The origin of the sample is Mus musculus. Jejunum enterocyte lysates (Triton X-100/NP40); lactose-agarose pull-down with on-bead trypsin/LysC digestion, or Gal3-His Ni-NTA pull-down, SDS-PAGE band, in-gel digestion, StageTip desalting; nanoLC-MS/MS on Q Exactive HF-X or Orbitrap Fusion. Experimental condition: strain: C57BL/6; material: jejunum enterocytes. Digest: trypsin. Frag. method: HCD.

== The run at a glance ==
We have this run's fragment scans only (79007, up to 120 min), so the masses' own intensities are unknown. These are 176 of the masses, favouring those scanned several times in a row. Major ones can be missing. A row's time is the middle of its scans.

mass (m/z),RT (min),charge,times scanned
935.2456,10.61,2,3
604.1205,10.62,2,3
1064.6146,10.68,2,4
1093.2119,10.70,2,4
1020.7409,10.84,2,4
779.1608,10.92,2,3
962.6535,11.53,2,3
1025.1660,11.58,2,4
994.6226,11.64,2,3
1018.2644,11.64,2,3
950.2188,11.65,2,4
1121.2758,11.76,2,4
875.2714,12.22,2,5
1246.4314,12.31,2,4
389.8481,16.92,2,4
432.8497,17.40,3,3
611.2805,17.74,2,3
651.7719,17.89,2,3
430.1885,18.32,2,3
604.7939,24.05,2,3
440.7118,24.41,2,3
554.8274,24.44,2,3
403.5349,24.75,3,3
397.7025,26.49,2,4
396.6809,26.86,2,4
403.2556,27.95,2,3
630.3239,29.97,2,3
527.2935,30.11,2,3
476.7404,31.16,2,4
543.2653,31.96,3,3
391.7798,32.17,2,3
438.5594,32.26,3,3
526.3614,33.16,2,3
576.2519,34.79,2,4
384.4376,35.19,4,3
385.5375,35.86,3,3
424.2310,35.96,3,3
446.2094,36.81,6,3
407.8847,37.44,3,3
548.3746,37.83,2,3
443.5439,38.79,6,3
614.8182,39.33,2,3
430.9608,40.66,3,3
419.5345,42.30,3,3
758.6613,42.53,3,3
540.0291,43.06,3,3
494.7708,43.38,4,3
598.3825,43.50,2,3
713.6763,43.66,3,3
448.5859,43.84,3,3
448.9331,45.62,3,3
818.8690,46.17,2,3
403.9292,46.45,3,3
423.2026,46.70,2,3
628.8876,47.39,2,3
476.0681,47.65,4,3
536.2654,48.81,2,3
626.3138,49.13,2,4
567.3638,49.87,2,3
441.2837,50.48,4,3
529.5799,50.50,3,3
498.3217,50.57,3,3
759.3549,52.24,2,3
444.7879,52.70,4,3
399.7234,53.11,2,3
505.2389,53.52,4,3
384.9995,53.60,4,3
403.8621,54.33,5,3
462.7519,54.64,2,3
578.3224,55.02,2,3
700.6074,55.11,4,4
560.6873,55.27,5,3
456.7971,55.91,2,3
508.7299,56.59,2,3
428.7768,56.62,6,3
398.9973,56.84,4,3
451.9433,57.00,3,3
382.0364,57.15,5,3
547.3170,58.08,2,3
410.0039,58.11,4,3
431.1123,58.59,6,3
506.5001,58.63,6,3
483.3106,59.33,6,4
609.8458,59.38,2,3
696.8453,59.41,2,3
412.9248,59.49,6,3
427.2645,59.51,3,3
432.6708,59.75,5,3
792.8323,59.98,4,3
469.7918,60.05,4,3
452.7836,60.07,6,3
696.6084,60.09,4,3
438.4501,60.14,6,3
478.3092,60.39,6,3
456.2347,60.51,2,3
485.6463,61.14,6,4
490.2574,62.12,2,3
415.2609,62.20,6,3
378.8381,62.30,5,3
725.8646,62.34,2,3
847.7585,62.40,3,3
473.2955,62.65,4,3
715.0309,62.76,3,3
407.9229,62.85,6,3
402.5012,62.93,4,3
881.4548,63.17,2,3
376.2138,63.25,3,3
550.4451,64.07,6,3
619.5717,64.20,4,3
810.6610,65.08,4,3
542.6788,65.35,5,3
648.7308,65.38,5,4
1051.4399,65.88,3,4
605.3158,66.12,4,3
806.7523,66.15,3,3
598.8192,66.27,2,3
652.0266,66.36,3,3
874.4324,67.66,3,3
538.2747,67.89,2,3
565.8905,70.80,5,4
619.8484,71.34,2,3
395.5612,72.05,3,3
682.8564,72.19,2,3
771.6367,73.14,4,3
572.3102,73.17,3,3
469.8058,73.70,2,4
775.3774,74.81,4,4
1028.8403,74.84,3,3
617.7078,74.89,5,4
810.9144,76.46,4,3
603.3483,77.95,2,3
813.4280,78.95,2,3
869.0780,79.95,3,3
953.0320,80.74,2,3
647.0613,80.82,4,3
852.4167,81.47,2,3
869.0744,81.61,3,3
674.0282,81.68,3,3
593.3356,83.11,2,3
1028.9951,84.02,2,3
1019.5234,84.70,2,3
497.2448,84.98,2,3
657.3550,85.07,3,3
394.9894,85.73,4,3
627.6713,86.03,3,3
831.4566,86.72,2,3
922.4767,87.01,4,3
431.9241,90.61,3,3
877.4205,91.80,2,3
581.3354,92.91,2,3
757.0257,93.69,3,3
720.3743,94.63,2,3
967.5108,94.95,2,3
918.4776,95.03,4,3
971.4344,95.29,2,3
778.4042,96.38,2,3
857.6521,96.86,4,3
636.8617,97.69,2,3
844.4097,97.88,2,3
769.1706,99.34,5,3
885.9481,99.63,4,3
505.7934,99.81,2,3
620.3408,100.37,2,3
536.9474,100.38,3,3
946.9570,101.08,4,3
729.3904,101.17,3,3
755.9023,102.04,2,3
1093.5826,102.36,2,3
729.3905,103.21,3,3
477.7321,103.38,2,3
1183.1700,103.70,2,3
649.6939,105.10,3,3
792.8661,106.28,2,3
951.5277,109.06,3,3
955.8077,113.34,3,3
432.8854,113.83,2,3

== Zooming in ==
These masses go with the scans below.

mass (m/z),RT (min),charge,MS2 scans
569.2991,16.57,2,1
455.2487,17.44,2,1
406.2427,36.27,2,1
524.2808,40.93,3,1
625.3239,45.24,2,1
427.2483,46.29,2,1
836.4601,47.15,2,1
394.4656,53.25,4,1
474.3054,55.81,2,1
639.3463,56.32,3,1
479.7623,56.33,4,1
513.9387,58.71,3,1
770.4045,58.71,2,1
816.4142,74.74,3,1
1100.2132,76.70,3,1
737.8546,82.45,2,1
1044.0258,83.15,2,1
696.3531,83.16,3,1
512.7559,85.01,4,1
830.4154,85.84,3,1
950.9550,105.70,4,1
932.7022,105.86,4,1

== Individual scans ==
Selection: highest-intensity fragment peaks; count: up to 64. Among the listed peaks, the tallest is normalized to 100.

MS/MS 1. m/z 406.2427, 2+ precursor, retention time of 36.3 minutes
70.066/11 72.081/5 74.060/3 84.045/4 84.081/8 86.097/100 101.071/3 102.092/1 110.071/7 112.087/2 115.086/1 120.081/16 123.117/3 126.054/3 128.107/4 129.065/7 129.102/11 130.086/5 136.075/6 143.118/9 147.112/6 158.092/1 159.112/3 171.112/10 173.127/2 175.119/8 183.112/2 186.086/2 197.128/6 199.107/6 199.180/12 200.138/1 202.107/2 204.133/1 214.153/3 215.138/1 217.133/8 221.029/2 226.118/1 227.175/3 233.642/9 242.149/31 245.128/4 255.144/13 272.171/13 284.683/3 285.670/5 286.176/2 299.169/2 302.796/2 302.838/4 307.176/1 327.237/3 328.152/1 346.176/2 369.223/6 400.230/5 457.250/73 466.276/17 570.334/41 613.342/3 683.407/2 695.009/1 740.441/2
Fragment matches: 175.12 y1, 272.17 y2, 400.23 y3, 457.25 y4, 570.33 y5, 285.67 y5²⁺, 740.44 y7, 129.07 b2, 242.15 b3, 158.09 y1-NH3, 255.14 y2-NH3, 101.07 a2, 214.15 a3, 143.12 internal GL-CO, 171.11 internal GL, 186.09 internal GQ, 199.18 internal LL-CO, 226.12 internal QP, 227.18 internal LL, 299.17 internal LGQ, 70.07 immonium P, 84.05 immonium Q-NH3, 86.10 immonium L/I, 112.09 immonium R-NH3
Peptide call: AGLLGQPR
ID confidence: very high, 99%
Probably co-isolated: TPFPPPR, 2+, precursor 406.23. Ions: 199.11 b2, 346.18 b3, 369.22 y3, 466.28 y4, 613.34 y5

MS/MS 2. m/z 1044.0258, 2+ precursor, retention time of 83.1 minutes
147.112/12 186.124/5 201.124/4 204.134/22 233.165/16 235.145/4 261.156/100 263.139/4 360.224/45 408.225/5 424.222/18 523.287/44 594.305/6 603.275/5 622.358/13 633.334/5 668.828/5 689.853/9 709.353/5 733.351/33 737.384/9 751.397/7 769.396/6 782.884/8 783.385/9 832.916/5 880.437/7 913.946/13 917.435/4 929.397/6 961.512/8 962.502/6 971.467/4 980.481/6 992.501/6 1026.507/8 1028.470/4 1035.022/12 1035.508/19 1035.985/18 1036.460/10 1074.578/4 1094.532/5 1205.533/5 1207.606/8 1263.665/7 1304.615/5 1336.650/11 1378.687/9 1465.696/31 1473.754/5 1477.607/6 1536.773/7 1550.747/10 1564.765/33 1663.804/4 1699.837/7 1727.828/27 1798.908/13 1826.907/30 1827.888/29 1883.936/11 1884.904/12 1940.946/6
Fragment matches: 147.11 y1, 204.13 y2, 360.22 y4, 523.29 y5, 622.36 y6, 751.40 y7, 880.44 y8, 1263.67 y11, 1378.69 y12, 689.85 y12²⁺, 1550.75 y14, 1663.80 y15, 261.16 b2, 424.22 b3, 709.35 b6, 980.48 b8, 1094.53 b9, 1207.61 b10, 1336.65 b11, 668.83 b11²⁺, 1465.70 b12, 733.35 b12²⁺, 1564.77 b13, 782.88 b13²⁺, 1727.83 b14, 1826.91 b15, 913.95 b15²⁺, 1883.94 b16, 1940.95 b17, 186.12 y2-H2O, 233.17 a2, 1536.77 a13, 1699.84 a14, 1798.91 a15, 1035.02 precursor-H2O²⁺, 1035.51 precursor-NH3²⁺, 235.15 internal VY-CO, 263.14 internal VY, 783.39 b13²⁺ iso1
Peptide call: FLYLGDDRNIEEVYVGGK
ID confidence: very high, 99%

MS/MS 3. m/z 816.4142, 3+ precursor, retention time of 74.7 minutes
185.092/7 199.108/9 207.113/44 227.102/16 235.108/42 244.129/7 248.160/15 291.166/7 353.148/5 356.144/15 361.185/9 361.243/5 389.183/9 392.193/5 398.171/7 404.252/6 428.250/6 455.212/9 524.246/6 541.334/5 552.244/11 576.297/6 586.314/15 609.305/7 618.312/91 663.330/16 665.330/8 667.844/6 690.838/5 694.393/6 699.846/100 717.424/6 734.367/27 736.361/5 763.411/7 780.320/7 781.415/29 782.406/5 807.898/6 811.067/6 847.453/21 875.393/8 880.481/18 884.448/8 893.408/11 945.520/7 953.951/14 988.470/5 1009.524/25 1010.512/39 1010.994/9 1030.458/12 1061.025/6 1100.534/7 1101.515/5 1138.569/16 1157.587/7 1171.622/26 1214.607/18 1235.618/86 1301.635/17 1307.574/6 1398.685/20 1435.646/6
Fragment matches: 248.16 y2, 780.32 y6, 893.41 y7, 1030.46 y8, 1307.57 y10, 1435.65 y11, 953.95 y16²⁺, 244.13 b2, 428.25 b4, 541.33 b5, 1100.53 b19²⁺, 875.39 y7-H2O, 227.10 b2-NH3
Peptide call: KDALLSALSIQNYHLEC[+57.0215]NETK
ID confidence: high, 90%

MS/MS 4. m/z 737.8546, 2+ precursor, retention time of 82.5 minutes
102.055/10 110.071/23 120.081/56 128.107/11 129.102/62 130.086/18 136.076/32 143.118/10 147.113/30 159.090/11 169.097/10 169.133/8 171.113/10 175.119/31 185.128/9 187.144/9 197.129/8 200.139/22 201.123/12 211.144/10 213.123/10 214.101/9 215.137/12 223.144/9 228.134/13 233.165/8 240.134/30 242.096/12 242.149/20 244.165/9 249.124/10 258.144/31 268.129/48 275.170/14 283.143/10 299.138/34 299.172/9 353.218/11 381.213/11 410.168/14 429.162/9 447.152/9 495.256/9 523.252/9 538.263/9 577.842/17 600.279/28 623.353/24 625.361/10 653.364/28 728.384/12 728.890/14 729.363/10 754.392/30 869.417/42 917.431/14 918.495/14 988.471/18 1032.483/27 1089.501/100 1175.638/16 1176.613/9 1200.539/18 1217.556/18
Fragment matches: 175.12 y1, 623.35 y5, 754.39 y6, 869.42 y7, 1032.48 y8, 1089.50 y9, 1217.56 y10, 258.14 b3, 1200.54 y10-NH3, 600.28 y10-H2O²⁺, 240.13 b3-H2O, 299.17 internal GLQ, 120.08 immonium F, 136.08 immonium Y
Peptide call: SGLQGYDMSTFIR
ID confidence: very high, 99%

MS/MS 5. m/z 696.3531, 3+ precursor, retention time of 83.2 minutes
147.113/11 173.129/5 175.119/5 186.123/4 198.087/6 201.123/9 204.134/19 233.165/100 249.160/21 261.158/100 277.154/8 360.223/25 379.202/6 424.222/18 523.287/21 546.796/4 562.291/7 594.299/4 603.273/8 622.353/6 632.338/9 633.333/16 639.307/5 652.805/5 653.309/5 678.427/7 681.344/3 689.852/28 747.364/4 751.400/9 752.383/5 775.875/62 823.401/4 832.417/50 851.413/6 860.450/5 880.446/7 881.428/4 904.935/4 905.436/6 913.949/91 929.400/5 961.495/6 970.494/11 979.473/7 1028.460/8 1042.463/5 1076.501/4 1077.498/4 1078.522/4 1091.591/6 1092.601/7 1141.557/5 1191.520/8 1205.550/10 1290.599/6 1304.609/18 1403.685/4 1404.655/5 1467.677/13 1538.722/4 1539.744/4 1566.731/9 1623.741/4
Same neutral mass as scan 2, at another charge and at about the same time. Recurring here: that scan's y1, y2, y4, y5, y6, y7, y8 and y12²⁺.
Fragment matches: 147.11 y1, 204.13 y2, 360.22 y4, 523.29 y5, 622.35 y6, 751.40 y7, 880.45 y8, 632.34 y11²⁺, 689.85 y12²⁺, 747.36 y13²⁺, 775.88 y14²⁺, 832.42 y15²⁺, 970.49 y17²⁺, 261.16 b2, 424.22 b3, 913.95 b15²⁺, 186.12 y2-H2O, 681.34 y12-NH3²⁺, 1077.50 b9-NH3, 905.44 b15-NH3²⁺, 233.17 a2, 249.16 internal LY-CO, 277.15 internal LY
Peptide call: FLYLGDDRNIEEVYVGGK
ID confidence: very high, 99%

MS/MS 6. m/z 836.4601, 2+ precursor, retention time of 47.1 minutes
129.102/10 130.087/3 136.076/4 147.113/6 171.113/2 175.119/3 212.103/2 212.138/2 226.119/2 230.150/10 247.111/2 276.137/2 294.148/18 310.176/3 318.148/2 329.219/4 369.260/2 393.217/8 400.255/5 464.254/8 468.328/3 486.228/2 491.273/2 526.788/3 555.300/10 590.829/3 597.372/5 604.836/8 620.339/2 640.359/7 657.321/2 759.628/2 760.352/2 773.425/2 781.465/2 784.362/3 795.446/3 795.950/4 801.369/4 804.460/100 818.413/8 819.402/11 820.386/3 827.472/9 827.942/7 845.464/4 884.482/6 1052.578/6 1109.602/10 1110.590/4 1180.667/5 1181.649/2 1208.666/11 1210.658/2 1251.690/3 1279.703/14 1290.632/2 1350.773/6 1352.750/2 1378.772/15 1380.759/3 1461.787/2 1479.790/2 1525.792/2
Fragment matches: 147.11 y1, 294.15 y2, 393.22 y3, 464.25 y4, 620.34 y6, 845.46 y9, 369.26 b3, 468.33 b4, 597.37 b5, 827.47 b7, 884.48 b8, 491.27 b9²⁺, 1052.58 b10, 526.79 b10²⁺, 1109.60 b11, 555.30 b11²⁺, 1208.67 b12, 604.84 b12²⁺, 1279.70 b13, 640.36 b13²⁺, 1378.77 b14, 1525.79 b15, 129.10 y1-H2O, 130.09 y1-NH3, 230.15 y2-CH4SO, 276.14 y2-H2O, 329.22 y3-CH4SO, 400.26 y4-CH4SO, 1352.75 y14-CH4SO, 1180.67 a12, 1350.77 a14, 804.46 precursor-CH4SO²⁺, 827.94 precursor-NH3²⁺, 171.11 internal VA, 226.12 internal GPA, 247.11 internal VM[+15.9949], 318.15 internal AVM[+15.9949]
Peptide call: RVLVETEGPAGVAVM[+15.9949]K
ID confidence: very high, 99%

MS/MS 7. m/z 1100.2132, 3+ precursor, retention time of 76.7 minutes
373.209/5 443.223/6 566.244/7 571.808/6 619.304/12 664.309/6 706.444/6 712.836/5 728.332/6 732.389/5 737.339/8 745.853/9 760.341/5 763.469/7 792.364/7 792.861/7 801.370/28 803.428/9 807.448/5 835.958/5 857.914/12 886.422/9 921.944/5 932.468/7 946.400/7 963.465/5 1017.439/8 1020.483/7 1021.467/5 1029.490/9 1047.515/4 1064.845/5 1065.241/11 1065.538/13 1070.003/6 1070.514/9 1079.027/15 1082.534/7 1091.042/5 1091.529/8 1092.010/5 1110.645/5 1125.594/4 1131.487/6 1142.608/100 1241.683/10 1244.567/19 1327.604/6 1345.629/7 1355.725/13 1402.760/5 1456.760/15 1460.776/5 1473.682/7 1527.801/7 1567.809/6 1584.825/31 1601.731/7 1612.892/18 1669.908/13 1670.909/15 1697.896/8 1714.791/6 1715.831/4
Fragment matches: 619.30 y5, 732.39 y6, 803.43 y7, 932.47 y8, 1142.61 y10, 571.81 y10²⁺, 1241.68 y11, 1355.73 y12, 1456.76 y13, 1527.80 y14, 1584.83 y15, 1697.90 y16, 760.34 b6, 946.40 b8, 1017.44 b9, 1131.49 b11, 566.24 b11²⁺, 1244.57 b12, 1345.63 b13, 1473.68 b14, 737.34 b14²⁺, 1601.73 b15, 801.37 b15²⁺, 1714.79 b16, 857.91 b16²⁺, 886.42 b17²⁺, 921.94 b18²⁺, 1029.49 b20²⁺, 1079.03 b21²⁺, 1125.59 y10-NH3, 1567.81 y15-NH3, 1327.60 b13-H2O, 664.31 b13-H2O²⁺, 728.33 b14-H2O²⁺, 792.36 b15-H2O²⁺, 792.86 b15-NH3²⁺, 963.47 b19-H2O²⁺, 1020.48 b20-H2O²⁺, 1070.00 b21-H2O²⁺, 1070.51 b21-NH3²⁺
Peptide call: [+42.0106]-HTHVQDGEAGGITQQIGATNVPLEAINEQTK
ID confidence: moderate, 65%

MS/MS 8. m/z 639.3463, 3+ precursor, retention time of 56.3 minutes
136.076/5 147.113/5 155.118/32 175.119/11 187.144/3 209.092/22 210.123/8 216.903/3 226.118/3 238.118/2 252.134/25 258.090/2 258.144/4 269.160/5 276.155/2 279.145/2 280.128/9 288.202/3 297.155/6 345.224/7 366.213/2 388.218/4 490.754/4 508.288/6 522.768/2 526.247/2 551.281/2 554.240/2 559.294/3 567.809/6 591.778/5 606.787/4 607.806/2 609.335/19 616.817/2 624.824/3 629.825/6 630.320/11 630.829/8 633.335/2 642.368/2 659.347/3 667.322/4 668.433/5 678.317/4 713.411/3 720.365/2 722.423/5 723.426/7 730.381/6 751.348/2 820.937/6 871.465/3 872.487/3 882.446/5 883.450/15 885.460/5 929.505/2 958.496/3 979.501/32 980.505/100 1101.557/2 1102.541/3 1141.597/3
Fragment matches: 147.11 y1, 276.16 y2, 388.22 y6²⁺, 522.77 y9²⁺, 1101.56 y10, 551.28 y10²⁺, 624.82 y11²⁺, 872.49 b8, 929.51 b9, 1141.60 b11, 820.94 b15²⁺, 885.46 b16²⁺, 258.14 y2-H2O, 633.34 precursor-H2O³⁺
Peptide call: IREVLGFGGPDTRLEEK
ID confidence: high, 90%

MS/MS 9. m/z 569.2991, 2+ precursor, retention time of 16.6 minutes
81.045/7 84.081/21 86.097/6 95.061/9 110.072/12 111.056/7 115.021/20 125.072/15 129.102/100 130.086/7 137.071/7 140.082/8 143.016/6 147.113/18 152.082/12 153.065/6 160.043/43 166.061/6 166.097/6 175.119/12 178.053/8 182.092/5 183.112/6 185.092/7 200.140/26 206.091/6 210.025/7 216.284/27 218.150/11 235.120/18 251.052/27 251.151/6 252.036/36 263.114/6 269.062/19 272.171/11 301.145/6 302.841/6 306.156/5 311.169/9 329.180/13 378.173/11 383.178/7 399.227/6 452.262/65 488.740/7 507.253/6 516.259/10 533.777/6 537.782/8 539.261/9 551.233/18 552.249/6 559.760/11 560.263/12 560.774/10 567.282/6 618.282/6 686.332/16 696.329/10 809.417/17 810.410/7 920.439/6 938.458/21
Fragment matches: 147.11 y1, 218.15 y2, 452.26 y4, 567.28 y5, 696.33 y6, 809.42 y7, 938.46 y8, 533.78 y9²⁺, 200.14 b2, 329.18 b3, 686.33 b6, 920.44 b8, 129.10 y1-H2O, 130.09 y1-NH3, 183.11 b2-NH3, 311.17 b3-H2O, 560.77 precursor-NH3²⁺, 306.16 internal PHA, 84.08 immonium K-NH3, 86.10 immonium L/I, 110.07 immonium H
Peptide call: AKELEDPHAK
ID confidence: very high, 99%

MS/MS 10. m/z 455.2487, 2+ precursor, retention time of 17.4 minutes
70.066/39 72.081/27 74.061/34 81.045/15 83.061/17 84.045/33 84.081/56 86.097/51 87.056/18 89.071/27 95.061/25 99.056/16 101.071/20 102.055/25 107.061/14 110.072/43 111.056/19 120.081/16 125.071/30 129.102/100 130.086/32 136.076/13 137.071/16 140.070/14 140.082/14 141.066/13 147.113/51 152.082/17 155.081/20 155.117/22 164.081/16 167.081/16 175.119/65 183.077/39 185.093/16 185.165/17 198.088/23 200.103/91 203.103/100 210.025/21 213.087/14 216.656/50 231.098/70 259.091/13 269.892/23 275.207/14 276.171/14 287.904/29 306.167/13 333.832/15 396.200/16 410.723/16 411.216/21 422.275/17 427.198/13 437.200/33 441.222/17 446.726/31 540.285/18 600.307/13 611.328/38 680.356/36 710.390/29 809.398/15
Fragment matches: 175.12 y1, 441.22 y3, 540.29 y4, 611.33 y5, 306.17 y5²⁺, 710.39 y6, 200.10 b2, 410.72 y7-H2O²⁺, 411.22 y7-NH3²⁺, 183.08 b2-NH3, 72.08 immonium V, 84.05 immonium E-H2O, 101.07 immonium Q, 102.06 immonium E, 110.07 immonium H
Peptide call: AQVAVHER
ID confidence: very high, 98%

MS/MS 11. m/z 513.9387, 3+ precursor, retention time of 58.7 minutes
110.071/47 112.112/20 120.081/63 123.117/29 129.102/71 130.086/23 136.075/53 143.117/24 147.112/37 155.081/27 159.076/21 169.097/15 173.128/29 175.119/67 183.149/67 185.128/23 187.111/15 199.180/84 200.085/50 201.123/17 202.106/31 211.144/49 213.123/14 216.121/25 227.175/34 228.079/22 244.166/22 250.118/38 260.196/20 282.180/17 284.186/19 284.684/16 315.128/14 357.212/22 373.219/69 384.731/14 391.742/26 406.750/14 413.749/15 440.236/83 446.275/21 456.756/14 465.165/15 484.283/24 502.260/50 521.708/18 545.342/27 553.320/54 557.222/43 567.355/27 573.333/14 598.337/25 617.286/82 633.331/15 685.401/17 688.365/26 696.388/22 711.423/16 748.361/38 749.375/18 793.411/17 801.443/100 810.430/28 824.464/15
Fragment matches: 175.12 y1, 373.22 y3, 187.11 y3²⁺, 502.26 y4, 617.29 y5, 357.21 b3, 567.36 b5, 696.39 b6, 810.43 b7, 793.41 b7-NH3
Peptide call: KLDPLENLDEPTR
ID confidence: very high, 99%

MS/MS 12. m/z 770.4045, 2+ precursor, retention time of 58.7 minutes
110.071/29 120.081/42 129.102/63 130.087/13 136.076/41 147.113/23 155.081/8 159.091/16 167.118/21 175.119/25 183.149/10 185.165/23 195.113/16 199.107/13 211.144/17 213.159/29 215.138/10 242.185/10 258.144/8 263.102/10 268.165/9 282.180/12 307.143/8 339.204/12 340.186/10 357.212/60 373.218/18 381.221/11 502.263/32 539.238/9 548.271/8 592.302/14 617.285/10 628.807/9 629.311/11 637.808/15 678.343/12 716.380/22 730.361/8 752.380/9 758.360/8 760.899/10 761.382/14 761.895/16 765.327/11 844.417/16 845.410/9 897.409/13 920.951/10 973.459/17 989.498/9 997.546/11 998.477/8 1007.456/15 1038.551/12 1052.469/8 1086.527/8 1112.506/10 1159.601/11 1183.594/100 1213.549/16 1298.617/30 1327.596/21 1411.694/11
Same neutral mass as scan 11, at another charge and at about the same time. Recurring here: that scan's b3, y1, y3, y4 and y5.
Fragment matches: 175.12 y1, 373.22 y3, 502.26 y4, 617.29 y5, 730.36 y6, 844.42 y7, 973.46 y8, 1086.53 y9, 1183.59 y10, 592.30 y10²⁺, 1298.62 y11, 1411.69 y12, 242.19 b2, 357.21 b3, 1038.55 b9, 339.20 b3-H2O, 340.19 b3-NH3, 761.90 precursor-NH3²⁺
Peptide call: KLDPLENLDEPTR
ID confidence: very high, 99%

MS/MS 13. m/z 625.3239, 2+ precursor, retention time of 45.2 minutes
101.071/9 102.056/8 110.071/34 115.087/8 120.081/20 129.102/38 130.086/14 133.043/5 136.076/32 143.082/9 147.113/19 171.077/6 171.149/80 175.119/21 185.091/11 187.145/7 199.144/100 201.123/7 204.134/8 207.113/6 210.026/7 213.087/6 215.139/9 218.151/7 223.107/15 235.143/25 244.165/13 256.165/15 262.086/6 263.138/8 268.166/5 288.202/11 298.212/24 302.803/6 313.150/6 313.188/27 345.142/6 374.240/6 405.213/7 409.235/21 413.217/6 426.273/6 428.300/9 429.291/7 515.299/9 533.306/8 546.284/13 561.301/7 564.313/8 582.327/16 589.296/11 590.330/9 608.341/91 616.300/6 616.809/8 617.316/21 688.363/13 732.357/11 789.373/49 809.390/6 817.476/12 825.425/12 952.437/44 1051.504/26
Fragment matches: 147.11 y1, 374.24 y3, 546.28 y5, 732.36 y7, 789.37 y8, 952.44 y9, 1051.50 y10, 199.14 b2, 298.21 b3, 129.10 y1-H2O, 130.09 y1-NH3, 171.15 a2, 616.81 precursor-NH3²⁺, 102.06 immonium E, 136.08 immonium Y
Peptide call: VVVYGGEGDNLK
ID confidence: very high, 99%

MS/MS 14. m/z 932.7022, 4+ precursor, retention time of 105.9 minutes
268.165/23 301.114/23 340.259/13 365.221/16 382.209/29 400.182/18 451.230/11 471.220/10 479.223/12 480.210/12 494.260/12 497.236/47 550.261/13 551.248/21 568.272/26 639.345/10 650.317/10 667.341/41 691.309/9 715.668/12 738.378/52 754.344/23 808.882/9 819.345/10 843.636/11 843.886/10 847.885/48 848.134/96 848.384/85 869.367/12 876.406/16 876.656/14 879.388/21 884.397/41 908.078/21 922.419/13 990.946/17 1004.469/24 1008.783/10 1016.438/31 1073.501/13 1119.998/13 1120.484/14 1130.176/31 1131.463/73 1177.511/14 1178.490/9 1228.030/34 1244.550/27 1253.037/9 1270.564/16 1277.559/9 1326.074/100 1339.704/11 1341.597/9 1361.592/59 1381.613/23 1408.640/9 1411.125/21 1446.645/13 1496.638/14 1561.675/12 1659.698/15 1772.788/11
Fragment matches: 365.22 y3, 494.26 y4, 754.34 y6, 869.37 y7, 1016.44 y8, 1131.46 y9, 1244.55 y10, 1381.61 y11, 691.31 y11²⁺, 1496.64 y12, 1659.70 y13, 1772.79 y14, 922.42 y15²⁺, 990.95 y16²⁺, 1120.00 y18²⁺, 1177.51 y19²⁺, 1228.03 y20²⁺, 1277.56 y21²⁺, 1326.07 y22²⁺, 884.40 y22³⁺, 1361.59 y23²⁺, 908.08 y23³⁺, 1411.13 y24²⁺, 1446.65 y25²⁺, 1130.18 y30³⁺, 847.89 y30⁴⁺, 340.26 b3, 268.17 internal IPG, 301.11 internal NDA, 382.21 internal PGIN, 400.18 internal GIND, 451.23 internal EHAL, 497.24 internal PGIND, 568.27 internal PGINDA, 848.13 y30⁴⁺ iso1, 848.38 y30⁴⁺ iso2
Peptide call: ILIPGINDAVAPVTDEEHALYDHIDFDMEEFAK
ID confidence: very high, 99%

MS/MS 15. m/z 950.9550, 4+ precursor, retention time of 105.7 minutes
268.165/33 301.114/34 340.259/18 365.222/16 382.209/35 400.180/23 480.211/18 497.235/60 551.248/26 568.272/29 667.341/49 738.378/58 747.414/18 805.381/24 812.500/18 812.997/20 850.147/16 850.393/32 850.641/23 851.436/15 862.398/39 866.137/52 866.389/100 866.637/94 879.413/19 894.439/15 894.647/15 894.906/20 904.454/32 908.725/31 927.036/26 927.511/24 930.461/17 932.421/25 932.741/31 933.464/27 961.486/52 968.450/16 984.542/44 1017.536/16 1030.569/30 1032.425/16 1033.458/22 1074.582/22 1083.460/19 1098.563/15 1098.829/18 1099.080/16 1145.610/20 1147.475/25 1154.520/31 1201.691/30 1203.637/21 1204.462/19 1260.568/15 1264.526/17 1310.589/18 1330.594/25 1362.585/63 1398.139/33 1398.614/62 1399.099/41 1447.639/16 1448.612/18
Fragment matches: 365.22 y3, 1032.43 y8, 1147.48 y9, 1260.57 y10, 894.91 y14²⁺, 1264.53 y20²⁺, 1362.59 y22²⁺, 908.73 y22³⁺, 932.42 y23³⁺, 1447.64 y24²⁺, 1154.52 y30³⁺, 866.14 y30⁴⁺, 340.26 b3, 1083.46 y17-NH3²⁺, 1330.59 y22-CH4SO²⁺, 866.39 y30⁴⁺ iso1, 866.64 y30⁴⁺ iso2
Peptide call: ILIPGINDAVAPVTDEEH[+57.0215]ALYDHIDFDM[+15.9949]EEFAK
ID confidence: very low, 10%
Not ruled out: ILIPGINDAVAPVTDEEHALYDH[+57.0215]IDFDM[+15.9949]EEFAK, very low, 5%; ILIPGINDAVAPVTD[+57.0215]EEHALYDHIDFDM[+15.9949]EEFAK, very low, 5%; ILIPGINDAVAPVTDEEHALYD[+57.0215]HIDFDM[+15.9949]EEFAK, very low, 5%
The fragments leave the site open.

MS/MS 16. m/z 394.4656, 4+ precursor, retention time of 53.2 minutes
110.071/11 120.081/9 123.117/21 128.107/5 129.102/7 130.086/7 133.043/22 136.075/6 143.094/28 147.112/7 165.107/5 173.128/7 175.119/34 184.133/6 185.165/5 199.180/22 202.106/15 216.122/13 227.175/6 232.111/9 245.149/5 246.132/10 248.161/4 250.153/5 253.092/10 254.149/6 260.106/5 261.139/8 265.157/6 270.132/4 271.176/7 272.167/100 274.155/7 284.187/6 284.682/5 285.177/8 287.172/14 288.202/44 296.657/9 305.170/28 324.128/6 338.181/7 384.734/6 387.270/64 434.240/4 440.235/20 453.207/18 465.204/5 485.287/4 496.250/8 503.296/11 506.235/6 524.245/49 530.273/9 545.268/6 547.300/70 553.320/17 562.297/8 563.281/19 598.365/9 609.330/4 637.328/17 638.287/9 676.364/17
Fragment matches: 175.12 y1, 440.24 y4, 553.32 y5, 638.29 b7, 110.07 immonium H
Peptide call: GGDHSLAIGTIIGHAR
ID confidence: low, 60%

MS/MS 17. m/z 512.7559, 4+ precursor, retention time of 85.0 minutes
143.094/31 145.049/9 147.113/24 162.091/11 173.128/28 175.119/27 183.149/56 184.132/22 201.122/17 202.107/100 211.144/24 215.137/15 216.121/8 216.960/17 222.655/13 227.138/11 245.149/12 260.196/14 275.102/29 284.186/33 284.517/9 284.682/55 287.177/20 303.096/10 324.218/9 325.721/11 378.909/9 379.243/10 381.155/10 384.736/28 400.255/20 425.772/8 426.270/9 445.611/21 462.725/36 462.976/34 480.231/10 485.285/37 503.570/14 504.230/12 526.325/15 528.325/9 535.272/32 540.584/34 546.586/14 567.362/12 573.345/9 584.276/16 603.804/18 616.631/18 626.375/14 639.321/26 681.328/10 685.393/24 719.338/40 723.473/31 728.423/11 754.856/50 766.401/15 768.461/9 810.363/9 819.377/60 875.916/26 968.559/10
Fragment matches: 175.12 y1, 222.66 y3²⁺, 573.35 y4, 287.18 y4²⁺, 535.27 y8²⁺, 603.80 y9²⁺, 639.32 y10²⁺, 719.34 y11²⁺, 754.86 y12²⁺, 503.57 y12³⁺, 819.38 y13²⁺, 546.59 y13³⁺, 875.92 y14²⁺, 584.28 y14³⁺, 616.63 y15³⁺, 462.73 y15⁴⁺, 201.12 b2, 810.36 y13-H2O²⁺, 173.13 a2, 462.98 y15⁴⁺ iso1
Peptide call: LSPLEAC[+57.0215]AHSFFDELRR
ID confidence: very high, 99%

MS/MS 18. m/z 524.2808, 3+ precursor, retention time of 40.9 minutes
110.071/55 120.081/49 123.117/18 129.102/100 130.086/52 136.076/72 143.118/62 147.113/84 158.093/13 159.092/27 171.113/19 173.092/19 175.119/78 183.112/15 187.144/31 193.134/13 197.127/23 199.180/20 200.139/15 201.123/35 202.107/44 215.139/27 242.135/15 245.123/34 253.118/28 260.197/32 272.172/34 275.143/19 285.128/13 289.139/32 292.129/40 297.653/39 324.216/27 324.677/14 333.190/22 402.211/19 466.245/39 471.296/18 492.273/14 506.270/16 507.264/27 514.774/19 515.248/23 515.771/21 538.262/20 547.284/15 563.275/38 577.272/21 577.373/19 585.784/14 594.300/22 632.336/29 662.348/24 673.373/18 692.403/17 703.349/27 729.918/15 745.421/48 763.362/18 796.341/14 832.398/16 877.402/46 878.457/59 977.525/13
Fragment matches: 147.11 y1, 260.20 y2, 187.14 y3²⁺, 577.37 y5, 692.40 y6, 878.46 y8, 977.53 y9, 200.14 b2, 466.25 b4, 594.30 b5, 297.65 b5²⁺, 129.10 y1-H2O, 130.09 y1-NH3, 402.21 y7-H2O²⁺, 183.11 b2-NH3, 577.27 b5-NH3, 289.14 b5-NH3²⁺, 110.07 immonium H, 120.08 immonium F
Peptide call: KAEHQVGEDGFLLK
ID confidence: very high, 99%

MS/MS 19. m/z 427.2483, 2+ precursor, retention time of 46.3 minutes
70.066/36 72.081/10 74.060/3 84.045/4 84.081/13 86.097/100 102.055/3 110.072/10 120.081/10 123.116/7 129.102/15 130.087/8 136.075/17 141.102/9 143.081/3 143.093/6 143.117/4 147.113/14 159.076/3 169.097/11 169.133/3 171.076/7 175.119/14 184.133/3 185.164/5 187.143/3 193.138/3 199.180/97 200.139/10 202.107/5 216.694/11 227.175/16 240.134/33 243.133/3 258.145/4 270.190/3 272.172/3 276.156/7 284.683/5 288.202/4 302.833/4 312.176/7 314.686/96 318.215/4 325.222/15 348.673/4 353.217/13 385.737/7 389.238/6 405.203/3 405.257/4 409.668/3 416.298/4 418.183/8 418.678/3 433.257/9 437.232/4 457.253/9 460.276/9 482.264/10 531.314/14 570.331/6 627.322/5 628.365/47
Fragment matches: 175.12 y1, 272.17 y2, 457.25 y4, 570.33 y5, 171.08 b2, 143.08 a2, 70.07 immonium P, 84.05 immonium Q-NH3, 86.10 immonium L/I
Peptide call: [+42.0106]-AGLLGQPR
ID confidence: low, 45%
Not ruled out: TYKAIEK selected as M+1, very low, 20%
Different peptides fit this precursor.

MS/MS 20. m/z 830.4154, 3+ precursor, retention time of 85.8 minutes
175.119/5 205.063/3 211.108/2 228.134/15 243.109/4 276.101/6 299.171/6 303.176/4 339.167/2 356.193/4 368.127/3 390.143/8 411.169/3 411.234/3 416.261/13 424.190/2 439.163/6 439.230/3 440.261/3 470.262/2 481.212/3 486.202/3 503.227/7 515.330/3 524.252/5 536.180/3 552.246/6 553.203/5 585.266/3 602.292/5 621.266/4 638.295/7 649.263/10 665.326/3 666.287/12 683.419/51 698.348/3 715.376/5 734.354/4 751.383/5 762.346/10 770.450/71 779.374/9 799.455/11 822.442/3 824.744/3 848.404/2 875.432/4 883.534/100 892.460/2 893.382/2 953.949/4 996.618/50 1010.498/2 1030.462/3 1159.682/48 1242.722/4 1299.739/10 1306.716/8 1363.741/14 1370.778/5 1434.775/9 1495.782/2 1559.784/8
Fragment matches: none made
Peptide call: no confident match

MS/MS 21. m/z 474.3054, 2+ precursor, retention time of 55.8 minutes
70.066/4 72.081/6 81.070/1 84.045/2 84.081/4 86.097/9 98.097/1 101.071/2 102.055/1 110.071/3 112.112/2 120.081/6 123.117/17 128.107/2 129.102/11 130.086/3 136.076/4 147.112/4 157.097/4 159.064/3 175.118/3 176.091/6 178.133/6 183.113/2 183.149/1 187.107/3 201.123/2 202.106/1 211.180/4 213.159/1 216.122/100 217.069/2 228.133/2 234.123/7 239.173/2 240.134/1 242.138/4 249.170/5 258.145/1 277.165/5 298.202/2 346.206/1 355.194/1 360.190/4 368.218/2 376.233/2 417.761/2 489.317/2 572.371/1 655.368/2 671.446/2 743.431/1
Fragment matches: 147.11 y1, 346.21 y3, 572.37 y5, 671.45 y6, 277.17 b2, 376.23 b3, 489.32 b4, 129.10 y1-H2O, 130.09 y1-NH3, 258.15 y2-NH3, 112.11 a1, 249.17 a2, 72.08 immonium V, 84.05 immonium Q-NH3, 84.08 immonium K-NH3, 86.10 immonium L/I, 101.07 immonium Q, 110.07 immonium H
Peptide call: [+26.0157]-IHVILAQK
ID confidence: moderate, 70%

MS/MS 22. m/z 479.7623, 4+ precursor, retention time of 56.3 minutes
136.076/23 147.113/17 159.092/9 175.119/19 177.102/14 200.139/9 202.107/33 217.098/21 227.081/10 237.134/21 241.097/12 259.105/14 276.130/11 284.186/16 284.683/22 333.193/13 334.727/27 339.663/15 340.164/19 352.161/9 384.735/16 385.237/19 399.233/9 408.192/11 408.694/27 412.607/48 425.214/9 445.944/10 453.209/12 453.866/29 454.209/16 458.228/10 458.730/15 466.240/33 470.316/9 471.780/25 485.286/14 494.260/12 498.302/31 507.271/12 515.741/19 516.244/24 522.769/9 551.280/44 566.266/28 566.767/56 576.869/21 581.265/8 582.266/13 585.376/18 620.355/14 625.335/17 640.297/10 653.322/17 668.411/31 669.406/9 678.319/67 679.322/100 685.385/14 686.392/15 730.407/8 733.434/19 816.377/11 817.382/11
Same neutral mass as scan 8, in a different charge state and at about the same time. The peaks in common include that scan's y1, y9²⁺ and y10²⁺.
Fragment matches: 147.11 y1, 494.26 y8²⁺, 522.77 y9²⁺, 551.28 y10²⁺, 653.32 y12²⁺, 399.23 b3, 498.30 b4, 668.41 b6
Peptide call: IREVLGFGGPDTRLEEK
ID confidence: high, 90%

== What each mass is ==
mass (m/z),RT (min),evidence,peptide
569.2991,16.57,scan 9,AKELEDPHAK
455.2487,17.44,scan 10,AQVAVHER
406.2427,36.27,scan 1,AGLLGQPR
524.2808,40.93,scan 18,KAEHQVGEDGFLLK
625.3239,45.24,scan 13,VVVYGGEGDNLK
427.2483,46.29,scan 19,[+42.0106]-AGLLGQPR (only a guess)
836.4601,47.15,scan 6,RVLVETEGPAGVAVM[+15.9949]K
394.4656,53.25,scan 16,GGDHSLAIGTIIGHAR (uncertain)
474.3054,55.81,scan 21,[+26.0157]-IHVILAQK (uncertain)
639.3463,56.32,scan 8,IREVLGFGGPDTRLEEK
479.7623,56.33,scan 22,IREVLGFGGPDTRLEEK
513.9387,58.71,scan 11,KLDPLENLDEPTR
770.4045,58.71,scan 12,KLDPLENLDEPTR
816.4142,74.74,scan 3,KDALLSALSIQNYHLEC[+57.0215]NETK
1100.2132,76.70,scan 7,[+42.0106]-HTHVQDGEAGGITQQIGATNVPLEAINEQTK (uncertain)
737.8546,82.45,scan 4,SGLQGYDMSTFIR
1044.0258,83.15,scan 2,FLYLGDDRNIEEVYVGGK
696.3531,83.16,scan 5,FLYLGDDRNIEEVYVGGK
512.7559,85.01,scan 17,LSPLEAC[+57.0215]AHSFFDELRR
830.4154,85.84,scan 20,no label
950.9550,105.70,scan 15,ILIPGINDAVAPVTDEEH[+57.0215]ALYDHIDFDM[+15.9949]EEFAK (only a guess)
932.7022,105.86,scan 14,ILIPGINDAVAPVTDEEHALYDHIDFDMEEFAK